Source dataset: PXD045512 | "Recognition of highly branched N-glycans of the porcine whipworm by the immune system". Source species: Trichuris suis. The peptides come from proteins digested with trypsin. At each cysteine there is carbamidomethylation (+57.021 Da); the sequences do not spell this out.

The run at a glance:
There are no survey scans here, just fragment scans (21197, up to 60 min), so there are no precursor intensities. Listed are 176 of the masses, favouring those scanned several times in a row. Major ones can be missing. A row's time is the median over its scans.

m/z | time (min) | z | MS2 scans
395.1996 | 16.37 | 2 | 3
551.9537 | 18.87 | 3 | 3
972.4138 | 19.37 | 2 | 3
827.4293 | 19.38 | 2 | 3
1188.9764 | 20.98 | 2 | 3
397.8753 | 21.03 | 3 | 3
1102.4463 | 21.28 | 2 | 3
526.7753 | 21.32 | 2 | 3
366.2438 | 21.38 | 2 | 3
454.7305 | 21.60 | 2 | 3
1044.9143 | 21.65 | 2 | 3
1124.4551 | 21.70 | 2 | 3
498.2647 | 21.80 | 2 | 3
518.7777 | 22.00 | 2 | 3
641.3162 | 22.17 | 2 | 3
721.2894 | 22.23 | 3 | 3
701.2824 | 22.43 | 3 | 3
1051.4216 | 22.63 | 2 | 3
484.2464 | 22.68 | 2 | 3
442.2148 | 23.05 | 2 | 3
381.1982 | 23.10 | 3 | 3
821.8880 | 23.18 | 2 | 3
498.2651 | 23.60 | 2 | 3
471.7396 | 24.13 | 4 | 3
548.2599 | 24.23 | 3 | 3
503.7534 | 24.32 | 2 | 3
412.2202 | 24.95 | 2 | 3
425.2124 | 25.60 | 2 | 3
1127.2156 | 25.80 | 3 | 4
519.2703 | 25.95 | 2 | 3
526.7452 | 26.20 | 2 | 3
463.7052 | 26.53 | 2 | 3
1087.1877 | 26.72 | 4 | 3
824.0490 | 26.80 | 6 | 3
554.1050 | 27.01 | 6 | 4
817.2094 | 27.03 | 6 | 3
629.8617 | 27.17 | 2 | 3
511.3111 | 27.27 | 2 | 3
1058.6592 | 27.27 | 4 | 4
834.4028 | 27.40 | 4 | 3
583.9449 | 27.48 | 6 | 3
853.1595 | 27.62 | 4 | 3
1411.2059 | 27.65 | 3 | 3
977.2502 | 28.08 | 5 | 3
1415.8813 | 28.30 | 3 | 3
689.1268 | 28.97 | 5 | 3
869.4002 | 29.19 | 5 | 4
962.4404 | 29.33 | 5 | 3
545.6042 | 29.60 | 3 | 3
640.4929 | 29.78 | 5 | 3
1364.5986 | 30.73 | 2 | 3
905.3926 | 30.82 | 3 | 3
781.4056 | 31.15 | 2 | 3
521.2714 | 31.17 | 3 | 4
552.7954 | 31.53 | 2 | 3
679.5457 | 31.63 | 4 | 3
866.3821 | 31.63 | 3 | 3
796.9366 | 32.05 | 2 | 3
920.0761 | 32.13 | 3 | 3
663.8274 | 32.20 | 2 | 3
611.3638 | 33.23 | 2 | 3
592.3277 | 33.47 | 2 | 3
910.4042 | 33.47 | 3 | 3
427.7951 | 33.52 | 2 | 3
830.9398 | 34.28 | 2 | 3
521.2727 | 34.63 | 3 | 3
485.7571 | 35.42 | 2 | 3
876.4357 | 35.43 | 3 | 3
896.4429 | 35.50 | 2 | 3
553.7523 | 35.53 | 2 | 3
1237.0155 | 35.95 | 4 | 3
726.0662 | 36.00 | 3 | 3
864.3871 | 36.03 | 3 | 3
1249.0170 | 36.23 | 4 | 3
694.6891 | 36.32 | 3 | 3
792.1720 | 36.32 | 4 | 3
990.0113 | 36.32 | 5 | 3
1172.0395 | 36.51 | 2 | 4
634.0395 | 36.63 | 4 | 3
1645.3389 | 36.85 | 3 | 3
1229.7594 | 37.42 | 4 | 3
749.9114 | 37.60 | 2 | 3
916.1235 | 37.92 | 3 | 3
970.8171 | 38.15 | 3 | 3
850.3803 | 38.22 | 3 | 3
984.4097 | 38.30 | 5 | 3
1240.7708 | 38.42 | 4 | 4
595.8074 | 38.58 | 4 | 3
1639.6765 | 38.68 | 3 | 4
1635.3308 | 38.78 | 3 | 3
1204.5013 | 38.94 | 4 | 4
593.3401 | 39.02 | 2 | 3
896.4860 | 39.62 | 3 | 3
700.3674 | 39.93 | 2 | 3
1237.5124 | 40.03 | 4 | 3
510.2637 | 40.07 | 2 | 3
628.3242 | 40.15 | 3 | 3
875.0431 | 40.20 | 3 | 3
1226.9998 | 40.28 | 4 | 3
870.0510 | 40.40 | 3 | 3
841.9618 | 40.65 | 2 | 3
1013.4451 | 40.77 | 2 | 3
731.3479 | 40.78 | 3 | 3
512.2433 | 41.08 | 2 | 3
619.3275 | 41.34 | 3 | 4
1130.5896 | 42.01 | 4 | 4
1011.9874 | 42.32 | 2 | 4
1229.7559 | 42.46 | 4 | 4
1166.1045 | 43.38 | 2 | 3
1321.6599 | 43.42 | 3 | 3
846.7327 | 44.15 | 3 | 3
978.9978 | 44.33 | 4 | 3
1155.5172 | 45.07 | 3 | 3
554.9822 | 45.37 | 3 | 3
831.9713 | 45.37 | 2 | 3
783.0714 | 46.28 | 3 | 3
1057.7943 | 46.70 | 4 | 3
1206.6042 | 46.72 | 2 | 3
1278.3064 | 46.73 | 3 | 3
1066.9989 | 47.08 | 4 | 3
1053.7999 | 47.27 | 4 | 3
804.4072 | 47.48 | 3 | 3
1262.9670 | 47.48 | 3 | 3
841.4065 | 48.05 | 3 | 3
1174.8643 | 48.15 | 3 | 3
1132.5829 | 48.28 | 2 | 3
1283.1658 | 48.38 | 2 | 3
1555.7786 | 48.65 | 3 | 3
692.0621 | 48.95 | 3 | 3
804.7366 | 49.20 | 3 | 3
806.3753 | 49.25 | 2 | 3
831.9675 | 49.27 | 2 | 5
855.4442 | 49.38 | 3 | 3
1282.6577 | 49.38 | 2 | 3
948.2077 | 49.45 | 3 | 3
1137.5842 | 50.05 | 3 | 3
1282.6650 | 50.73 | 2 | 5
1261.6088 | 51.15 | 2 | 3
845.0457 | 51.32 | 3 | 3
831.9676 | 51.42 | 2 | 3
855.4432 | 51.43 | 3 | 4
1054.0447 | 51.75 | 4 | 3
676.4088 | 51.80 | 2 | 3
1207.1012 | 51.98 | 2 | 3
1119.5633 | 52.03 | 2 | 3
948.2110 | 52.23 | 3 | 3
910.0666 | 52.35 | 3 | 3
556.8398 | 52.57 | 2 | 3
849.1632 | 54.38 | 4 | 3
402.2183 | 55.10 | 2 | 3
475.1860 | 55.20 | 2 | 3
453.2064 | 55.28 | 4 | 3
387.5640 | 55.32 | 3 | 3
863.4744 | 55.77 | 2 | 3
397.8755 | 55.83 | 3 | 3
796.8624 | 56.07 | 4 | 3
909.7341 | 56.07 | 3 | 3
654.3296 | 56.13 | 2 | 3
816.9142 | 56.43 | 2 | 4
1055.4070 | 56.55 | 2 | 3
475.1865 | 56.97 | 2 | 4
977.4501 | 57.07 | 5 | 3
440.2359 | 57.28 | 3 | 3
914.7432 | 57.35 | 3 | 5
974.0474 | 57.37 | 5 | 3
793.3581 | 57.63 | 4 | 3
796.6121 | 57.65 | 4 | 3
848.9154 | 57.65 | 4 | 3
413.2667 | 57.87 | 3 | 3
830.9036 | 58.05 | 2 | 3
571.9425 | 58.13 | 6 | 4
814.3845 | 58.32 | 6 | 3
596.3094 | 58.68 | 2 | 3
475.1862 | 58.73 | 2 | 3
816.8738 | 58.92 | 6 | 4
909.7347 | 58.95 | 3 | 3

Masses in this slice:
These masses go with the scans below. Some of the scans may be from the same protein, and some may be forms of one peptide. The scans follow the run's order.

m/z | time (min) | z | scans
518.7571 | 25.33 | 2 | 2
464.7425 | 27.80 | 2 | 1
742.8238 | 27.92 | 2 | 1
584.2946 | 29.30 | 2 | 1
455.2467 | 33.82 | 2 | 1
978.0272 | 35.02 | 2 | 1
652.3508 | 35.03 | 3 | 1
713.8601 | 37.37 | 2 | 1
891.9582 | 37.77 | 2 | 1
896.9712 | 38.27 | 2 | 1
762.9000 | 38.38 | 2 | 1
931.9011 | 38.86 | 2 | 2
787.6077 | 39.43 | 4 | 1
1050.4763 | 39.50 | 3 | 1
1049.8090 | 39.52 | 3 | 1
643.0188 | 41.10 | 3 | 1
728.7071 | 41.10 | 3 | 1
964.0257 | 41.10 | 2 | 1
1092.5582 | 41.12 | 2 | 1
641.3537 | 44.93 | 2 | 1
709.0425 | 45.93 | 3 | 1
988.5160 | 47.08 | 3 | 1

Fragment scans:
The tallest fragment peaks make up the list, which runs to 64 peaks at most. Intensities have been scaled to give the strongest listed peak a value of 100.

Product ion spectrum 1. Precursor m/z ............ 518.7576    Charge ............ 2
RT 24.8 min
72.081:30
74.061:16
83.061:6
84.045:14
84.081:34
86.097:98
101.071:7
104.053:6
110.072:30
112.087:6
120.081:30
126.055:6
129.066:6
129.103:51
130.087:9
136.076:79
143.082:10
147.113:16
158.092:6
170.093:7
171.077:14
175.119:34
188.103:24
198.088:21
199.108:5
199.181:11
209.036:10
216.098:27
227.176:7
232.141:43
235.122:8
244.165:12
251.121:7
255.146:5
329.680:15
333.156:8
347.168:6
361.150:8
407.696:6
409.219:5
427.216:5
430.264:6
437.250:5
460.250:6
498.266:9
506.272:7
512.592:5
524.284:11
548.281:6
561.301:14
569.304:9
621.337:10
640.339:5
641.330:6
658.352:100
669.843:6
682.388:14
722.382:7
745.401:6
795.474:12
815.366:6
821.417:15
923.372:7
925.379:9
Proposed peptide: NTYPTLDGR
Posterior probability: 0.99
Next best: -
Protein: FAS1 domain-containing protein (M513_02643, A0A085NNM4)
Peak assignments:
immonium T 74.061
immonium L/I 86.097
immonium R-NH3 112.087
immonium Y 136.076
y(1)-NH3 158.092
y(1) 175.119
a(2) 188.103
b(2)-H2O 198.088
internal PT 199.108
b(2) 216.098
y(2) 232.141
y(6)++ 329.680
y(3) 347.168
b(3)-H2O 361.150
internal PTLD 427.216
y(4) 460.250
y(5) 561.301
y(6)-H2O 640.339
y(6)-NH3 641.330
y(6) 658.352
y(7) 821.417

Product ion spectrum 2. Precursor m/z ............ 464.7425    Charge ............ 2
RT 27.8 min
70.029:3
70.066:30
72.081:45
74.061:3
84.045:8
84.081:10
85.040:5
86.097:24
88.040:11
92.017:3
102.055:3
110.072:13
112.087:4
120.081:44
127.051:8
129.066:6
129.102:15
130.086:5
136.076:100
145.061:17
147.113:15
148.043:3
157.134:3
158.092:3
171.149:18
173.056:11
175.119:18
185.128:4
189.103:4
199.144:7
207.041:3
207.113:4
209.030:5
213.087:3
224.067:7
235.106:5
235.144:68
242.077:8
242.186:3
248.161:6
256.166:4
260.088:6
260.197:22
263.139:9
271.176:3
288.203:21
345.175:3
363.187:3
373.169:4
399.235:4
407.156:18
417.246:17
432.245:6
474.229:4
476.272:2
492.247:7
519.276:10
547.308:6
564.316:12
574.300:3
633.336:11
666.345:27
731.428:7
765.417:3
Proposed peptide: YVFSGDIK
Posterior probability: 0.99
Next best: -
Protein: FAS1 domain-containing protein (M513_02643, A0A085NNM4)
Peak assignments:
immonium V 72.081
immonium K-NH3 84.081
immonium L/I 86.097
immonium D 88.040
immonium F 120.081
internal SG-H2O 127.051
y(1)-H2O 129.102
y(1)-NH3 130.086
immonium Y 136.076
internal SG 145.061
y(1) 147.113
internal GD 173.056
internal FS-CO 207.113
internal FS 235.106
a(2) 235.144
internal SGD-H2O 242.077
y(2)-H2O 242.186
internal SGD 260.088
y(2) 260.197
b(2) 263.139
internal SGDI 373.169
internal FSGD 407.156
y(4) 432.245
y(5) 519.276
y(6) 666.345
y(7) 765.417
Likely also present: VVAIALDTK (2+), giving b(2) 199.144, y(2) 248.161, y(3) 363.187, y(4) 476.272, y(5) 547.308, y(7) 731.428

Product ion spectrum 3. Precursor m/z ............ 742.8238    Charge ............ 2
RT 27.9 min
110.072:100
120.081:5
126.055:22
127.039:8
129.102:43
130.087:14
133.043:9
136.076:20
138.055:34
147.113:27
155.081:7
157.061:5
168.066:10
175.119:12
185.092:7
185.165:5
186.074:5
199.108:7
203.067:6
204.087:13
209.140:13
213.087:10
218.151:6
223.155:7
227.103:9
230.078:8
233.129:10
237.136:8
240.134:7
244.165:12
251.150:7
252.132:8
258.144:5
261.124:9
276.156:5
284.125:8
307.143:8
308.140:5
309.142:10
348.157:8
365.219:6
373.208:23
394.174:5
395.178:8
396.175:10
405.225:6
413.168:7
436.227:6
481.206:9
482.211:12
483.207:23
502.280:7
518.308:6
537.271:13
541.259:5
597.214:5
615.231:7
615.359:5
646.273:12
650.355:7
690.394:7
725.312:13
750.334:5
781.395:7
Proposed peptide: SDNDGSQMITSMAK
Posterior probability: 0.90
Next best: -
Protein: FAS1 domain-containing protein (M513_02643, A0A085NNM4)
Peak assignments:
y(1)-H2O 129.102
y(1)-NH3 130.087
y(1) 147.113
b(2) 203.067
y(2) 218.151
y(4) 436.227
y(5) 537.271
y(6) 650.355
y(7) 781.395

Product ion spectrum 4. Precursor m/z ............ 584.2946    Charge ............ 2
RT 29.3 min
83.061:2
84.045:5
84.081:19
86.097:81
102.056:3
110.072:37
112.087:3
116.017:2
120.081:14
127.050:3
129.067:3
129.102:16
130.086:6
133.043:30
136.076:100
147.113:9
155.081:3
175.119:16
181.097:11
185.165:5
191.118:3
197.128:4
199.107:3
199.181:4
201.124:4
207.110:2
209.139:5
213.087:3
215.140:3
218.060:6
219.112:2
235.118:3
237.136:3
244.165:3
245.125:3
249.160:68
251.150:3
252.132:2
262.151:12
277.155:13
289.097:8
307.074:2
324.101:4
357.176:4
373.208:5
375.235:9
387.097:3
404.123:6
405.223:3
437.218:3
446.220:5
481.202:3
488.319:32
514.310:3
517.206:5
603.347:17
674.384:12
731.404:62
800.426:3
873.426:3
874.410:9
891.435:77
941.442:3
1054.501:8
Proposed peptide: LYCGADLISR
Posterior probability: 0.99
Next best: -
Protein: FAS1 domain-containing protein (M513_02643, A0A085NNM4)
Peak assignments:
immonium L/I 86.097
immonium R-NH3 112.087
internal GA 129.067
immonium C(cam) 133.043
immonium Y 136.076
y(1) 175.119
internal IS 201.124
internal CG 218.060
y(2)-NH3 245.125
a(2) 249.160
y(2) 262.151
b(2) 277.155
internal CGA 289.097
internal YC 324.101
internal GADL 357.176
y(3) 375.235
internal CGAD 404.123
y(8)-H2O++ 437.218
y(8)++ 446.220
y(4) 488.319
y(5) 603.347
y(6) 674.384
y(7) 731.404
y(8)-H2O 873.426
y(8)-NH3 874.410
y(8) 891.435
y(9) 1054.501

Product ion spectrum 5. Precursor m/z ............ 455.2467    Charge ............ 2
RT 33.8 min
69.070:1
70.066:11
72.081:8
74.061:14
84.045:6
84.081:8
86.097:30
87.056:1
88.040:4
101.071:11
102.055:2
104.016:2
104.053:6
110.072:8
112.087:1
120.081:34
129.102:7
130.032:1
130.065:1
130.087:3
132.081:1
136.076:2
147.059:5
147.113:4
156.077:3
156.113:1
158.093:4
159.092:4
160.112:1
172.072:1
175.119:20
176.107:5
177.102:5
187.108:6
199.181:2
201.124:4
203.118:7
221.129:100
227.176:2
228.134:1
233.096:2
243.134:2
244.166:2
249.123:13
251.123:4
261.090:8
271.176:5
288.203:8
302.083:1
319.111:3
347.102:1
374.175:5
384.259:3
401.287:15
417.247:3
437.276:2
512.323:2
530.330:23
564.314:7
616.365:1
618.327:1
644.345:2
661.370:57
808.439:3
Proposed peptide: TFMELLR
Posterior probability: 0.99
Next best: -
Protein: FAS1 domain-containing protein (M513_02643, A0A085NNM4)
Peak assignments:
a(1) 74.061
immonium E-H2O 84.045
immonium L/I 86.097
immonium E 102.055
immonium M 104.053
immonium R-NH3 112.087
immonium F 120.081
y(1)-NH3 158.093
y(1) 175.119
internal LL-CO 199.181
a(2) 221.129
internal LL 227.176
internal ME-CO 233.096
internal EL 243.134
b(2) 249.123
internal ME 261.090
y(2)-NH3 271.176
y(2) 288.203
internal MEL 374.175
y(3)-NH3 384.259
y(3) 401.287
y(4)-H2O 512.323
y(4) 530.330
y(5)-NH3 644.345
y(5) 661.370
y(6) 808.439

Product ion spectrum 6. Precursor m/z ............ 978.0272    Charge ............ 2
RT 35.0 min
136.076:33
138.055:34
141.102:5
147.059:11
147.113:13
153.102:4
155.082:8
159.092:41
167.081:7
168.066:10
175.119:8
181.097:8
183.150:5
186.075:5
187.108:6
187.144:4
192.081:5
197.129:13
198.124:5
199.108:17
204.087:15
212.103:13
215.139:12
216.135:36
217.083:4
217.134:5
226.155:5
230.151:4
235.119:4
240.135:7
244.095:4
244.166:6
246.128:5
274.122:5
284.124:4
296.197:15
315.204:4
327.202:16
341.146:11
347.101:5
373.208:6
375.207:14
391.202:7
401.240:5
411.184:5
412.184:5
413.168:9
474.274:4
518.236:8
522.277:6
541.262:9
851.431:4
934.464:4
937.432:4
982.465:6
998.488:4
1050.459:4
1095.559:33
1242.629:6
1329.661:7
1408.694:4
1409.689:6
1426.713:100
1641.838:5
Proposed peptide: ITVSKPSFPFFTNLNSR
Posterior probability: 0.99
Next best: -
Protein: FAS1 domain-containing protein (M513_02643, A0A085NNM4)
Peak assignments:
y(1) 175.119
a(2) 187.144
b(2)-H2O 197.129
b(2) 215.139
b(3)-H2O 296.197
internal VSK 315.204
b(4) 401.240
y(7) 851.431
y(9) 1095.559
y(10) 1242.629
y(11) 1329.661
y(12)-H2O 1408.694
y(12)-NH3 1409.689
y(12) 1426.713
y(14) 1641.838

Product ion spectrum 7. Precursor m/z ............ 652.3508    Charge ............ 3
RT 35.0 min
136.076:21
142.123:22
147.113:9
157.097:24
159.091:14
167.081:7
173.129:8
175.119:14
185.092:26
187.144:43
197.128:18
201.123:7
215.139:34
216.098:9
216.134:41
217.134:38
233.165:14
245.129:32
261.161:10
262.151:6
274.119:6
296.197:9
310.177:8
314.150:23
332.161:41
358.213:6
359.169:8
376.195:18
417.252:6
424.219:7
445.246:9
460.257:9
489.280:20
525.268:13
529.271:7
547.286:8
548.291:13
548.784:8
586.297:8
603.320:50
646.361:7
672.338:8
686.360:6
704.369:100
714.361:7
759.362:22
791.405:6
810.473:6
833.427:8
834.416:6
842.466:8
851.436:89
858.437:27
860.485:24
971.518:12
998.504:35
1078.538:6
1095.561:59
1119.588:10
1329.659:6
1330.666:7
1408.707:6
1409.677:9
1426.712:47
Same neutral mass as scan 6, at another charge and at about the same time. Shared peaks include scan 6's b(2), y(1), y(7), y(9), y(11) and y(12).
Proposed peptide: ITVSKPSFPFFTNLNSR
Posterior probability: 0.99
Next best: -
Protein: FAS1 domain-containing protein (M513_02643, A0A085NNM4)
Peak assignments:
internal TV-CO 173.129
y(1) 175.119
a(2) 187.144
b(2)-H2O 197.128
internal TV 201.123
b(2) 215.139
internal TN 216.098
internal SK 216.134
internal FP-CO 217.134
internal FP 245.129
y(2) 262.151
b(3)-H2O 296.197
y(3)-NH3 359.169
y(3) 376.195
internal KPSF 460.257
y(4) 489.280
y(5)-NH3 586.297
y(5) 603.320
y(6)-H2O 686.360
y(6) 704.369
y(7)-H2O 833.427
y(7)-NH3 834.416
y(7) 851.436
b(8) 860.485
y(8) 998.504
y(9)-NH3 1078.538
y(9) 1095.561
y(11) 1329.659
y(11) isotope 1330.666
y(12)-H2O 1408.707
y(12)-NH3 1409.677
y(12) 1426.712
Likely also present: SPFLVSFTNYK (2+), giving y(1) 147.113, b(2) 185.092, y(2) 310.177, b(3) 332.161, y(3) 424.219, b(4) 445.246, y(4) 525.268, y(5) 672.338, y(6) 759.362, y(7) 858.437, y(8) 971.518

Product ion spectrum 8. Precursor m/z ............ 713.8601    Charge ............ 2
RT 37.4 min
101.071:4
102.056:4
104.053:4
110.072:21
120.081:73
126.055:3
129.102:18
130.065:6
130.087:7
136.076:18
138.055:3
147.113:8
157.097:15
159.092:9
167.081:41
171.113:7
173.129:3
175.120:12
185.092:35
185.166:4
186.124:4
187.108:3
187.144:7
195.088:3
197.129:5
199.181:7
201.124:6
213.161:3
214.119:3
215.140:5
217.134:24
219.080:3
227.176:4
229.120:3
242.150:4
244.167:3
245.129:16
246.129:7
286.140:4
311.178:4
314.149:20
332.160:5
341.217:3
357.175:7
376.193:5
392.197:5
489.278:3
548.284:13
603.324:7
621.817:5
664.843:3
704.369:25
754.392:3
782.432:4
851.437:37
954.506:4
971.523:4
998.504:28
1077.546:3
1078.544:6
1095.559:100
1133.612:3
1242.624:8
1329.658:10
Relative to scan 7, this peptide measures about 528.32 Da lighter. The peaks in common include scan 7's y(3), y(4), y(5), y(6), y(7), y(8), y(9) and y(11). Shifted by that mass: that scan's b(8) to 332.160 (b(3) here).
Proposed peptide: PSFPFFTNLNSR
Posterior probability: 0.99
Next best: -
Protein: FAS1 domain-containing protein (M513_02643, A0A085NNM4)
Peak assignments:
immonium F 120.081
a(2) 157.097
b(2)-H2O 167.081
y(1) 175.120
b(2) 185.092
internal FP-CO 217.134
internal FP 245.129
b(3)-H2O 314.149
b(3) 332.160
y(3) 376.193
internal FPF 392.197
y(4) 489.278
y(9)++ 548.284
y(5) 603.324
y(10)++ 621.817
y(6) 704.369
y(7) 851.437
y(8) 998.504
y(9)-H2O 1077.546
y(9) 1095.559
y(10) 1242.624
y(11) 1329.658

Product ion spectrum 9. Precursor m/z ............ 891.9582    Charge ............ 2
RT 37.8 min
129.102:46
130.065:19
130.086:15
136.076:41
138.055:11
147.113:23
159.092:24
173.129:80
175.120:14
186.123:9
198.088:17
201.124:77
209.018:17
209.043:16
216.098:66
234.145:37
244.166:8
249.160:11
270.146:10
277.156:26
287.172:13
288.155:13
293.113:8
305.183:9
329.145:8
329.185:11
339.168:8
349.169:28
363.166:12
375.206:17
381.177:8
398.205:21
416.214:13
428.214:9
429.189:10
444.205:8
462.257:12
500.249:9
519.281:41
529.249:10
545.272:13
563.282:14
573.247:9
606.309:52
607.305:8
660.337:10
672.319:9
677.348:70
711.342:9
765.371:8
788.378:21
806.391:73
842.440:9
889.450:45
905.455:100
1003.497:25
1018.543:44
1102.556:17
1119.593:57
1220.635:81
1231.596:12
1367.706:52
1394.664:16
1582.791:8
Proposed peptide: SLSQFTTLVEASGLDSK
Posterior probability: 0.99
Next best: -
Protein: FAS1 domain-containing protein (M513_02643, A0A085NNM4)
Peak assignments:
y(1)-H2O 129.102
y(1)-NH3 130.086
y(1) 147.113
a(2) 173.129
internal SQ-H2O 198.088
b(2) 201.124
internal SQ 216.098
y(2) 234.145
b(3)-H2O 270.146
b(3) 288.155
internal LSQ 329.185
y(3) 349.169
internal SQF 363.166
b(4)-H2O 398.205
b(4) 416.214
y(4) 462.257
y(5) 519.281
b(5)-H2O 545.272
b(5) 563.282
y(6) 606.309
y(7) 677.348
b(7) 765.371
y(8)-H2O 788.378
y(8) 806.391
y(9) 905.455
y(10) 1018.543
y(11)-NH3 1102.556
y(11) 1119.593
y(12) 1220.635
y(13) 1367.706
y(15) 1582.791

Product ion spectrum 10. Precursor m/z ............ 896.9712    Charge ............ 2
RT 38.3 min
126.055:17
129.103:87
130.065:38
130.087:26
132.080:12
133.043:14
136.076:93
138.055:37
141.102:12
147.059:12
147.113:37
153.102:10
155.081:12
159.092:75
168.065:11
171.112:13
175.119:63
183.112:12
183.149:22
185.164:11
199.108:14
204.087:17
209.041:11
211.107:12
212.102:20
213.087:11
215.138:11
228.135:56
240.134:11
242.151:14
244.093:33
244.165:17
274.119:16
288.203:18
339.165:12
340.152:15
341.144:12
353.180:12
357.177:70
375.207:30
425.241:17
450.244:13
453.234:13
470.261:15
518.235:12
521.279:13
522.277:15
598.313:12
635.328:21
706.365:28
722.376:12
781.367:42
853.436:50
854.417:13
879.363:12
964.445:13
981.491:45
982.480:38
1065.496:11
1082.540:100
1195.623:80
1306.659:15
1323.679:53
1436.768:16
Proposed peptide: LNELQLTQFANAFQR
Posterior probability: 0.99
Next best: -
Protein: FAS1 domain-containing protein (M513_02643, A0A085NNM4)
Peak assignments:
y(1) 175.119
b(2)-NH3 211.107
internal LT 215.138
b(2) 228.135
internal LQ 242.151
internal NE 244.093
b(3)-H2O 339.165
b(3)-NH3 340.152
b(3) 357.177
y(3) 450.244
b(4)-NH3 453.234
b(4) 470.261
y(4) 521.279
b(5) 598.313
y(5) 635.328
y(6) 706.365
y(7) 853.436
y(8) 981.491
y(9) 1082.540
y(10) 1195.623
y(11)-NH3 1306.659
y(11) 1323.679
y(12) 1436.768

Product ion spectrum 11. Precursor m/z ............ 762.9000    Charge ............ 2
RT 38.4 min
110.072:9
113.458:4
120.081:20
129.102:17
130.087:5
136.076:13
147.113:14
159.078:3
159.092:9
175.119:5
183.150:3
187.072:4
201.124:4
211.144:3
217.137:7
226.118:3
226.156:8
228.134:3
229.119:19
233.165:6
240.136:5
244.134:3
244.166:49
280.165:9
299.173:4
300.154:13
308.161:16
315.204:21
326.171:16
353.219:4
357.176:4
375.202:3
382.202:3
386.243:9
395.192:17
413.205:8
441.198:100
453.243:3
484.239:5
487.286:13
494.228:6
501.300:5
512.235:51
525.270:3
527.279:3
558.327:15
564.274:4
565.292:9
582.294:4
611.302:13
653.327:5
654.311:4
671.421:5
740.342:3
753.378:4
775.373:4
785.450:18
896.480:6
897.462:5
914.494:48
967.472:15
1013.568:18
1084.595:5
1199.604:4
Proposed peptide: [Gln->pyro-Glu]-QTLDAVENLATAAPK
Posterior probability: 0.99
Next best: -
Protein: FAS1 domain-containing protein (M513_02643, A0A085NNM4)
Peak assignments:
y(1)-H2O 129.102
y(1)-NH3 130.087
y(1) 147.113
internal DA-CO 159.078
internal DA 187.072
internal LD-CO 201.124
y(2)-H2O 226.156
internal NL 228.134
internal LD 229.119
internal AAP 240.136
y(2) 244.166
internal NLA 299.173
internal LDA 300.154
b(3)-H2O 308.161
y(3) 315.204
b(3) 326.171
internal ENL 357.176
y(4) 386.243
a(4) 413.205
b(4) 441.198
a(5) 484.239
y(5) 487.286
b(5)-H2O 494.228
b(5) 512.235
y(6) 558.327
b(6) 611.302
y(7) 671.421
b(7) 740.342
y(8) 785.450
y(9)-H2O 896.480
y(9)-NH3 897.462
y(9) 914.494
b(9) 967.472
y(10) 1013.568
y(11) 1084.595

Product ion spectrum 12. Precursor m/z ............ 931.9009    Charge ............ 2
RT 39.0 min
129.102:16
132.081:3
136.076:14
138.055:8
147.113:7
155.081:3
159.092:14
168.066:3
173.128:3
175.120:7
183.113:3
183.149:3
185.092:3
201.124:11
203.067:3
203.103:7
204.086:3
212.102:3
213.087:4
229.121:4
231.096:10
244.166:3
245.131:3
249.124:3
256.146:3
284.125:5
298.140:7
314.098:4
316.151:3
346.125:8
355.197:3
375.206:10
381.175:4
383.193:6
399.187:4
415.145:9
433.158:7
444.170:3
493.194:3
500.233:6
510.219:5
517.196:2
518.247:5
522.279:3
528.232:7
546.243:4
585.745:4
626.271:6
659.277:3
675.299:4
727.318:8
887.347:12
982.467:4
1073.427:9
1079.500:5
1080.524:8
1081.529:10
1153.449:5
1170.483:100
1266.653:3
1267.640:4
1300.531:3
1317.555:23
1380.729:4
Proposed peptide: TEDSLFPWCTGFCSR
Posterior probability: 0.90
Next best: -
Protein: FAS1 domain-containing protein (M513_02643, A0A085NNM4)
Peak assignments:
immonium W 159.092
internal SL-CO 173.128
y(1) 175.120
internal SL-H2O 183.113
internal SL 201.124
internal DS 203.067
a(2) 203.103
b(2)-H2O 213.087
b(2) 231.096
internal DSL-H2O 298.140
internal DSL 316.151
b(3) 346.125
b(4)-H2O 415.145
b(4) 433.158
y(7)++ 444.170
a(5) 518.247
b(5)-H2O 528.232
b(5) 546.243
y(9)++ 585.745
y(5) 626.271
y(10)++ 659.277
b(6)-H2O 675.299
y(6) 727.318
y(7) 887.347
y(8) 1073.427
y(9)-NH3 1153.449
y(9) 1170.483
y(10)-NH3 1300.531
y(10) 1317.555

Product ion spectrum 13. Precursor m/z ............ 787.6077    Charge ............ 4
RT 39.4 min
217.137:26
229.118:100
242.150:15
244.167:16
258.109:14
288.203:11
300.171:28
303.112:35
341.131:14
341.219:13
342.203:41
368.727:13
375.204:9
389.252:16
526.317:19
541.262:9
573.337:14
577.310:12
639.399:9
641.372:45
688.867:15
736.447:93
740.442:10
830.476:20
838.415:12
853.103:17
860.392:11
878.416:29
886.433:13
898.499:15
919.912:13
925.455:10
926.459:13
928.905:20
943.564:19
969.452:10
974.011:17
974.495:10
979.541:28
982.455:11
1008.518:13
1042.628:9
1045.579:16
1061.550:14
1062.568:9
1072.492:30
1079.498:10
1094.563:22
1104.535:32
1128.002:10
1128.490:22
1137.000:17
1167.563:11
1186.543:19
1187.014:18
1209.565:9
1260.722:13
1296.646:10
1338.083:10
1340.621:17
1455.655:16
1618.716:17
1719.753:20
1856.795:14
Proposed peptide: DILMN[Deamidated]GMVEGMVHTYDMDDNEPLHTLR
Posterior probability: 0.60
Next best: DILMNGMVEGMVHTYDMDDNEPLHTLR with an M+1 precursor (0.25)
The 1 Da shift has two readings: isotope or deamidation.
Protein: FAS1 domain-containing protein (M513_02643, A0A085NNM4)
Peak assignments (first sequence):
b(2) 229.118
y(2) 288.203
b(3) 342.203
y(6)++ 368.727
y(3) 389.252
y(4) 526.317
y(5) 639.399
y(6) 736.447
y(14)++ 860.392
y(15)-H2O++ 919.912
y(15)++ 928.905
y(16)-H2O++ 969.452
y(8) 979.541
y(18)++ 1072.492
y(9) 1094.563
y(19)-H2O++ 1128.002
y(19)-NH3++ 1128.490
y(19)++ 1137.000
y(20)++ 1186.543
y(10) 1209.565
y(23)++ 1338.083
y(11) 1340.621
y(12) 1455.655
y(13) 1618.716
y(14) 1719.753
y(15) 1856.795

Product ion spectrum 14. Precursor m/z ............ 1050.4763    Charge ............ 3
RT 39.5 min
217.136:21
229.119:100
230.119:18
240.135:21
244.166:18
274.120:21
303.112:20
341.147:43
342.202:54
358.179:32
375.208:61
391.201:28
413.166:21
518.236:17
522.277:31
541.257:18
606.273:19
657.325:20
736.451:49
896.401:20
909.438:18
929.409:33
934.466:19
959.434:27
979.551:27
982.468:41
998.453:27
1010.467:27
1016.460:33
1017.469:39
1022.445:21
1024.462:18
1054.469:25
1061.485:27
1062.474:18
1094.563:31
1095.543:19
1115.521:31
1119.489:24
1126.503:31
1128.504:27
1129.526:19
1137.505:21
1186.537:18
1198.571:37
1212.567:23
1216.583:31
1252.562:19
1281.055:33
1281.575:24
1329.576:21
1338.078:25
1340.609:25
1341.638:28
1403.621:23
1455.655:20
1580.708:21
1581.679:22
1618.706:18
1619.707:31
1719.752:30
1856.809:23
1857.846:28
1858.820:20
Proposed peptide: DILMN[Deamidated]GMVEGMVHTYDMDDNEPLHTLR with an M+2 precursor
Posterior probability: 0.85
Next best: -
Protein: FAS1 domain-containing protein (M513_02643, A0A085NNM4)
Peak assignments:
b(2) 229.119
internal NEP 341.147
b(3) 342.202
y(6) 736.451
y(8) 979.551
b(10) 1061.485
y(9) 1094.563
y(19)-NH3++ 1128.504
y(20)++ 1186.537
y(23)-NH3++ 1329.576
y(23)++ 1338.078
y(11) 1340.609
y(24)++ 1403.621
y(12) 1455.655
y(13) 1618.706
y(13) isotope 1619.707
y(14) 1719.752
y(15) 1856.809

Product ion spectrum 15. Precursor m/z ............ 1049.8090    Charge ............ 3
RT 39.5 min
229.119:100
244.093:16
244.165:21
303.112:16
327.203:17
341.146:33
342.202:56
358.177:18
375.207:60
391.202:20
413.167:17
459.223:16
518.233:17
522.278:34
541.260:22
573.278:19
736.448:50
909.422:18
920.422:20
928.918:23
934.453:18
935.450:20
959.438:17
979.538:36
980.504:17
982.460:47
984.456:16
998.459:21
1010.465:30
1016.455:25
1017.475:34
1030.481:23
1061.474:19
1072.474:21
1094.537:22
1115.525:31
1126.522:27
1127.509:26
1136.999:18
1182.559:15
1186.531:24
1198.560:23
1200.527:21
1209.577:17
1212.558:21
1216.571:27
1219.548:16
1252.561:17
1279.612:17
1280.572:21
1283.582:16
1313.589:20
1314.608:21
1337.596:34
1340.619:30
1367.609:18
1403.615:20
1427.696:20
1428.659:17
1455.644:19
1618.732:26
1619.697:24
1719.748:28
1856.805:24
Proposed peptide: DILMNGMVEGMVHTYDMDDNEPLHTLR with an M+1 precursor
Posterior probability: 0.80
Next best: DILMN[Deamidated]GMVEGMVHTYDMDDNEPLHTLR (0.20)
The 1 Da shift has two readings: isotope or deamidation.
Protein: FAS1 domain-containing protein (M513_02643, A0A085NNM4)
Peak assignments (first sequence):
b(2) 229.119
internal MNG 303.112
internal NEP 341.146
b(3) 342.202
y(6) 736.448
y(15)++ 928.918
y(8) 979.538
y(18)++ 1072.474
y(9) 1094.537
y(19)++ 1136.999
y(20)++ 1186.531
y(10) 1209.577
y(22)++ 1280.572
y(23)++ 1337.596
y(11) 1340.619
y(12) 1455.644
y(13) 1618.732
y(14) 1719.748
y(15) 1856.805

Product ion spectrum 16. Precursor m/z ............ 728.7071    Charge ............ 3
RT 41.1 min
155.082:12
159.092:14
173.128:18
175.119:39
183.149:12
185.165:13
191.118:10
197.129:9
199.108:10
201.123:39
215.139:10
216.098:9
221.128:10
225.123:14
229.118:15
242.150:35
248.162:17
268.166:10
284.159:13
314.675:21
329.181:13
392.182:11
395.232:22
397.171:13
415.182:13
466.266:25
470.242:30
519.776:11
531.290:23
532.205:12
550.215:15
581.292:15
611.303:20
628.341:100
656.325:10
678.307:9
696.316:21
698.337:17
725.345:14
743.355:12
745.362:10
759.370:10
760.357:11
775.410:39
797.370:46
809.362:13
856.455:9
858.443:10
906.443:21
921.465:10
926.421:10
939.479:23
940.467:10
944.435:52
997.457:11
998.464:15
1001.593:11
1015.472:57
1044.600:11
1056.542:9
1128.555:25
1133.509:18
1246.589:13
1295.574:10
Proposed peptide: LQSPTESLTVIAFTDDAFTK
Posterior probability: 0.99
Next best: -
Protein: FAS1 domain-containing protein (M513_02643, A0A085NNM4)
Peak assignments:
b(2)-NH3 225.123
b(2) 242.150
y(2) 248.162
b(3) 329.181
y(3) 395.232
internal SPTE 415.182
y(4) 466.266
y(5) 581.292
b(6) 656.325
y(6)-H2O 678.307
y(6) 696.316
b(7)-H2O 725.345
b(7) 743.355
y(7) 797.370
y(8)-H2O 926.421
b(9)-H2O 939.479
b(9)-NH3 940.467
y(8) 944.435
y(9)-H2O 997.457
y(9) 1015.472
y(10) 1128.555
Likely also present: DLYANTVLSGGSTMFPGIADR (3+), giving y(1) 175.119, b(2) 229.118, b(3) 392.182, y(5) 531.290, y(6) 628.341, y(7) 775.410

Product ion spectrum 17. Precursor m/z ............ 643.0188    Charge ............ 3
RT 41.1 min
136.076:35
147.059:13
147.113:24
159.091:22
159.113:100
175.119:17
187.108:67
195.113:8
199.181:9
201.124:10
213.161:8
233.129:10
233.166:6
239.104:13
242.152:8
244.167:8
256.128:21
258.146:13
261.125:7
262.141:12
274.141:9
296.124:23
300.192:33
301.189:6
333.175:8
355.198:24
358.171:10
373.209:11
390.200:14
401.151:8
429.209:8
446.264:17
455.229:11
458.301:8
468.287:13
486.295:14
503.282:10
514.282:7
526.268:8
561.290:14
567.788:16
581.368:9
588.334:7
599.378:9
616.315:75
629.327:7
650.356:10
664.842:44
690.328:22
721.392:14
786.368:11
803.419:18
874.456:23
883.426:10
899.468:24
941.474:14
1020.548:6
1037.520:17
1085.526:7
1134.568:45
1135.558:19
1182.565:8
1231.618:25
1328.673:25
Proposed peptide: SVSVLIPPPYALEDLADK
Posterior probability: 0.99
Next best: -
Protein: FAS1 domain-containing protein (M513_02643, A0A085NNM4)
Peak assignments:
immonium Y 136.076
y(1) 147.113
a(2) 159.113
b(2) 187.108
internal PP 195.113
internal VL 213.161
internal PY-CO 233.129
b(3)-H2O 256.128
internal PY 261.125
y(2) 262.141
b(3) 274.141
internal SVL 300.192
y(3) 333.175
b(4)-H2O 355.198
b(4) 373.209
y(4) 446.264
internal PPPY 455.229
a(5) 458.301
b(5)-H2O 468.287
b(5) 486.295
internal PPPYA 526.268
y(5) 561.290
y(10)++ 567.788
b(6)-H2O 581.368
b(6) 599.378
y(11)++ 616.315
y(12)++ 664.842
y(6) 690.328
y(13)++ 721.392
y(7) 803.419
y(8) 874.456
y(9) 1037.520
y(10) 1134.568
y(11) 1231.618
y(12) 1328.673

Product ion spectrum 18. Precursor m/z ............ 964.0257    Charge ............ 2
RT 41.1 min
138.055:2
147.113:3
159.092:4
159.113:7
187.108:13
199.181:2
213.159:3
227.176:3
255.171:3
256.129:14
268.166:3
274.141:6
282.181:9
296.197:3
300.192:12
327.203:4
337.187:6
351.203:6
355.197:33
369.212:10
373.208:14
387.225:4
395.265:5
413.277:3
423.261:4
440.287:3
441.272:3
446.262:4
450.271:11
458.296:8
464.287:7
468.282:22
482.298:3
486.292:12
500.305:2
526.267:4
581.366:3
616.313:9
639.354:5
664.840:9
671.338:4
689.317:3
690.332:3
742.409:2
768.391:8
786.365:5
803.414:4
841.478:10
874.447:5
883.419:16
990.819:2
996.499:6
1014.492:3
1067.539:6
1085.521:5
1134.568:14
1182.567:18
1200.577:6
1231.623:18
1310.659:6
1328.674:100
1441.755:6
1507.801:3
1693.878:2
The same neutral mass as scan 17, in a different charge state and at about the same time. The peaks in common include that scan's y(6), y(7), y(8), y(10), y(11), y(11)++, y(12) and y(12)++.
Proposed peptide: SVSVLIPPPYALEDLADK
Posterior probability: 0.99
Next best: -
Protein: FAS1 domain-containing protein (M513_02643, A0A085NNM4)
Peak assignments:
y(1) 147.113
a(2) 159.113
b(2) 187.108
internal LI-CO 199.181
internal VL 213.159
internal LI 227.176
b(3)-H2O 256.129
b(3) 274.141
internal SVL-H2O 282.181
internal SVL 300.192
b(4)-H2O 355.197
b(4) 373.208
internal SVLI 413.277
y(4) 446.262
a(5) 458.296
b(5)-H2O 468.282
b(5) 486.292
internal PPPYA 526.267
b(6)-H2O 581.366
y(11)++ 616.313
internal PPPYAL 639.354
y(12)++ 664.840
internal PPYALE 671.338
internal PYALED 689.317
y(6) 690.332
y(7) 803.414
y(8) 874.447
y(10) 1134.568
y(11) 1231.623
y(12)-H2O 1310.659
y(12) 1328.674
y(13) 1441.755

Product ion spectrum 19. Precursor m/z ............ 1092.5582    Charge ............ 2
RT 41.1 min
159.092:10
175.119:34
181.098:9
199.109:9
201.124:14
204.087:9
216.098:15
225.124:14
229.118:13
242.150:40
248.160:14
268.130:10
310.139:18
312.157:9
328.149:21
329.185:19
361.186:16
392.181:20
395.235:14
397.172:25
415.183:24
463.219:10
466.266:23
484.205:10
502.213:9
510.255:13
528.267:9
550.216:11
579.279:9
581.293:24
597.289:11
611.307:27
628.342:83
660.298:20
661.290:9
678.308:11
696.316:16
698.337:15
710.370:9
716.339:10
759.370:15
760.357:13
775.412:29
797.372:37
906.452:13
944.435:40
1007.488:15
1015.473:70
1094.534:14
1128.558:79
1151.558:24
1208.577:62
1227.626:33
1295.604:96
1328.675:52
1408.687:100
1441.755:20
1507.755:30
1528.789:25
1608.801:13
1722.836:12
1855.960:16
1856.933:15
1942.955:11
Same neutral mass as scan 16, in a different charge state and at about the same time. Recurring here: scan 16's y(2), y(4), y(5), y(6), y(7), y(8), y(9) and y(10).
Proposed peptide: LQSPTESLTVIAFTDDAFTK
Posterior probability: 0.99
Next best: -
Protein: FAS1 domain-containing protein (M513_02643, A0A085NNM4)
Peak assignments:
b(2)-NH3 225.124
b(2) 242.150
y(2) 248.160
internal PTE-H2O 310.139
b(3)-NH3 312.157
internal PTE 328.149
b(3) 329.185
internal SPTE 415.183
y(4) 466.266
b(5)-NH3 510.255
internal PTESL 528.267
y(5) 581.293
y(6)-H2O 678.308
y(6) 696.316
y(7) 797.372
y(8) 944.435
y(9) 1015.473
y(10) 1128.558
y(11) 1227.626
y(12) 1328.675
y(13) 1441.755
y(14) 1528.789
y(18) 1942.955
Likely also present: DLYANTVLSGGSTMFPGIADR (2+), giving y(1) 175.119, b(2) 229.118, y(3) 361.186, b(3) 392.181, b(4) 463.219, y(6) 628.342, y(7) 775.412, y(8) 906.452, y(10) 1094.534, y(11) 1151.558, y(12) 1208.577, y(13) 1295.604, y(14) 1408.687, y(15) 1507.755, y(16) 1608.801

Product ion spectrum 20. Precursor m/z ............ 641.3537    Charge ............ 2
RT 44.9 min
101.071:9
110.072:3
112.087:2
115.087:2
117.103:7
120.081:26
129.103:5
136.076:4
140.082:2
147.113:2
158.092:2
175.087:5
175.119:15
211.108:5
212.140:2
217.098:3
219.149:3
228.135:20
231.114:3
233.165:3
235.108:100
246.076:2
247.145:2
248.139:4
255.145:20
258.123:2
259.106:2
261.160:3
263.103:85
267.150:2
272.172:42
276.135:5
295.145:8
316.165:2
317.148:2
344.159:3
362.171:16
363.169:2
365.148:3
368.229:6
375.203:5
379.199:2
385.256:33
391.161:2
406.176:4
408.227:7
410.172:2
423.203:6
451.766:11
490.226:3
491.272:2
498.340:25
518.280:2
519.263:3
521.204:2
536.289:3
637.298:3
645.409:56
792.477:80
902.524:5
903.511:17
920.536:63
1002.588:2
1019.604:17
Proposed peptide: DFVQFFILPR
Posterior probability: 0.99
Next best: -
Protein: FAS1 domain-containing protein (M513_02643, A0A085NNM4)
Peak assignments:
immonium Q 101.071
immonium R-NH3 112.087
immonium F 120.081
y(1)-NH3 158.092
y(1) 175.119
internal FV-CO 219.149
internal VQ 228.135
internal FI-CO 233.165
a(2) 235.108
internal FV 247.145
internal QF-CO 248.139
y(2)-NH3 255.145
internal FI 261.160
b(2) 263.103
internal FF-CO 267.150
y(2) 272.172
internal QF 276.135
internal FF 295.145
b(3)-H2O 344.159
b(3) 362.171
y(3)-NH3 368.229
internal FVQ 375.203
y(3) 385.256
internal FFI 408.227
internal QFF 423.203
b(4) 490.226
y(4) 498.340
internal QFFI 536.289
b(5) 637.298
y(5) 645.409
y(6) 792.477
y(7)-NH3 903.511
y(7) 920.536
y(8) 1019.604

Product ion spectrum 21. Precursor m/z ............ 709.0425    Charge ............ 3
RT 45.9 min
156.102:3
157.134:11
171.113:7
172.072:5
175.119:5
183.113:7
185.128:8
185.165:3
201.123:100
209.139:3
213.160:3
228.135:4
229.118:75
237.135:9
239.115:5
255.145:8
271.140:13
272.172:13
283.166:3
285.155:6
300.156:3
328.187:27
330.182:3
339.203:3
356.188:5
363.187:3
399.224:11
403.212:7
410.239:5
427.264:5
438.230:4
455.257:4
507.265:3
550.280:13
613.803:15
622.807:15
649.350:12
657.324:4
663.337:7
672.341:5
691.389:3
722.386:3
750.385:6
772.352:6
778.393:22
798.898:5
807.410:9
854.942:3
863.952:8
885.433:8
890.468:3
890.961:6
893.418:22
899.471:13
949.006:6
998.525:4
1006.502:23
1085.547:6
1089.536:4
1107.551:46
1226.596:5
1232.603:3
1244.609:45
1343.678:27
Proposed peptide: DLVALNGVVHTIDEVFMPR
Posterior probability: 0.99
Next best: -
Protein: FAS1 domain-containing protein (M513_02643, A0A085NNM4)
Peak assignments:
internal AL-CO 157.134
internal VA 171.113
internal NG 172.072
y(1) 175.119
internal AL 185.128
internal LV-CO 185.165
a(2) 201.123
internal VH-CO 209.139
internal LV 213.160
internal LN 228.135
b(2) 229.118
internal VH 237.135
internal HT 239.115
y(2)-NH3 255.145
internal NGV 271.140
y(2) 272.172
internal LNG 285.155
b(3) 328.187
b(4) 399.224
y(3) 403.212
y(4) 550.280
y(10)-H2O++ 613.803
y(10)++ 622.807
y(5) 649.350
y(11)-H2O++ 663.337
y(11)++ 672.341
y(13)++ 750.385
y(6) 778.393
y(14)-NH3++ 798.898
y(14)++ 807.410
y(15)-H2O++ 854.942
y(15)++ 863.952
y(16)-H2O++ 890.468
y(16)-NH3++ 890.961
y(7) 893.418
y(16)++ 899.471
y(17)++ 949.006
y(8) 1006.502
y(9)-H2O 1089.536
y(9) 1107.551
y(10)-H2O 1226.596
y(10) 1244.609
y(11) 1343.678

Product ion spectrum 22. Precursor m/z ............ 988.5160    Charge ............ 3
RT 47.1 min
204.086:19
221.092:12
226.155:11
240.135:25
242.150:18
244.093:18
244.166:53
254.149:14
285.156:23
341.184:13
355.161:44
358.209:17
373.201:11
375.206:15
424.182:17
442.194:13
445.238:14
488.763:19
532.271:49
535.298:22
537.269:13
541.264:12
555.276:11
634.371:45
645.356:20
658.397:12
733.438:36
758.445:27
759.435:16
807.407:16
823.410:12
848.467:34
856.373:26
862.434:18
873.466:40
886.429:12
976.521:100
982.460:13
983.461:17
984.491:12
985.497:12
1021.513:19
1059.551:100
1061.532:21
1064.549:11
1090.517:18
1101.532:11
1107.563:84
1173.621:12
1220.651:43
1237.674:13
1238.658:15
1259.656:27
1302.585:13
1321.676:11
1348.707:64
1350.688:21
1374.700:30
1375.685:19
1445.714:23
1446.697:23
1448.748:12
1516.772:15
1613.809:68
Proposed peptide: NGIIHVVDQMLQPAADSIWDLLSSNPK with an M+2 precursor
Posterior probability: 0.99
Next best: -
Protein: FAS1 domain-containing protein (M513_02643, A0A085NNM4)
Peak assignments:
y(2)-H2O 226.155
internal PAA 240.135
internal LQ 242.150
internal DQ 244.093
y(2) 244.166
b(3) 285.156
y(3)-NH3 341.184
internal PAAD 355.161
y(3) 358.209
internal PAADS 442.194
y(4) 445.238
b(9)++ 488.763
y(5) 532.271
b(5) 535.298
internal PAADSI 555.276
b(6) 634.371
y(6) 645.356
b(7) 733.438
y(7) 758.445
y(15)++ 807.407
b(8) 848.467
y(16)-H2O++ 862.434
y(8) 873.466
b(17)-H2O++ 886.429
b(9) 976.521
y(18)-H2O++ 984.491
y(9) 1059.551
b(10)-NH3 1090.517
b(10) 1107.563
b(11) 1220.651
y(11) 1259.656
b(12) 1348.707
b(25)-H2O++ 1350.688
y(12) 1374.700
y(13) 1445.714
b(14) 1516.772
y(15) 1613.809

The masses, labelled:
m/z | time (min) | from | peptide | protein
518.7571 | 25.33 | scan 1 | NTYPTLDGR | FAS1 domain-containing protein (A0A085NNM4)
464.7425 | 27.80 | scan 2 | YVFSGDIK | FAS1 domain-containing protein (A0A085NNM4)
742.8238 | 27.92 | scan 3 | SDNDGSQMITSMAK | FAS1 domain-containing protein (A0A085NNM4)
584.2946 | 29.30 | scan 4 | LYCGADLISR | FAS1 domain-containing protein (A0A085NNM4)
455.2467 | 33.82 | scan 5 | TFMELLR | FAS1 domain-containing protein (A0A085NNM4)
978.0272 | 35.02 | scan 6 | ITVSKPSFPFFTNLNSR | FAS1 domain-containing protein (A0A085NNM4)
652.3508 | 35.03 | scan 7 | ITVSKPSFPFFTNLNSR | FAS1 domain-containing protein (A0A085NNM4)
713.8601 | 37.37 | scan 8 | PSFPFFTNLNSR | FAS1 domain-containing protein (A0A085NNM4)
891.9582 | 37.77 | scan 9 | SLSQFTTLVEASGLDSK | FAS1 domain-containing protein (A0A085NNM4)
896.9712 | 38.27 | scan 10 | LNELQLTQFANAFQR | FAS1 domain-containing protein (A0A085NNM4)
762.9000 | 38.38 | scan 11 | [Gln->pyro-Glu]-QTLDAVENLATAAPK | FAS1 domain-containing protein (A0A085NNM4)
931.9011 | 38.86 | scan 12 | TEDSLFPWCTGFCSR | FAS1 domain-containing protein (A0A085NNM4)
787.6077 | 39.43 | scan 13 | DILMN[Deamidated]GMVEGMVHTYDMDDNEPLHTLR (uncertain) | FAS1 domain-containing protein (A0A085NNM4)
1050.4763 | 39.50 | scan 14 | DILMN[Deamidated]GMVEGMVHTYDMDDNEPLHTLR with an M+2 precursor | FAS1 domain-containing protein (A0A085NNM4)
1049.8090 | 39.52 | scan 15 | DILMNGMVEGMVHTYDMDDNEPLHTLR with an M+1 precursor (uncertain) | FAS1 domain-containing protein (A0A085NNM4)
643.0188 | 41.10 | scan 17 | SVSVLIPPPYALEDLADK | FAS1 domain-containing protein (A0A085NNM4)
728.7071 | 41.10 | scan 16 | LQSPTESLTVIAFTDDAFTK | FAS1 domain-containing protein (A0A085NNM4)
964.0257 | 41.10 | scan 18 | SVSVLIPPPYALEDLADK | FAS1 domain-containing protein (A0A085NNM4)
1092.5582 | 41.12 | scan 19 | LQSPTESLTVIAFTDDAFTK | FAS1 domain-containing protein (A0A085NNM4)
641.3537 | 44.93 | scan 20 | DFVQFFILPR | FAS1 domain-containing protein (A0A085NNM4)
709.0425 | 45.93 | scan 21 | DLVALNGVVHTIDEVFMPR | FAS1 domain-containing protein (A0A085NNM4)
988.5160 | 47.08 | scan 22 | NGIIHVVDQMLQPAADSIWDLLSSNPK with an M+2 precursor | FAS1 domain-containing protein (A0A085NNM4)

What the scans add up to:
- Scans 1, 2, 3, 4, 5, 6, 7, 8, 9, 10, 11, 12, 13, 14, 15, 16, 17, 18, 19, 20, 21 and 22: 17 peptides of FAS1 domain-containing protein (M513_02643, A0A085NNM4). These scans cover residues 126-140, 189-215, 248-274, 290-309, 327-361, 393-426, 444-461, 473-494, 499-515, 551-557, 561-577 and 643-651 of its 720 residues.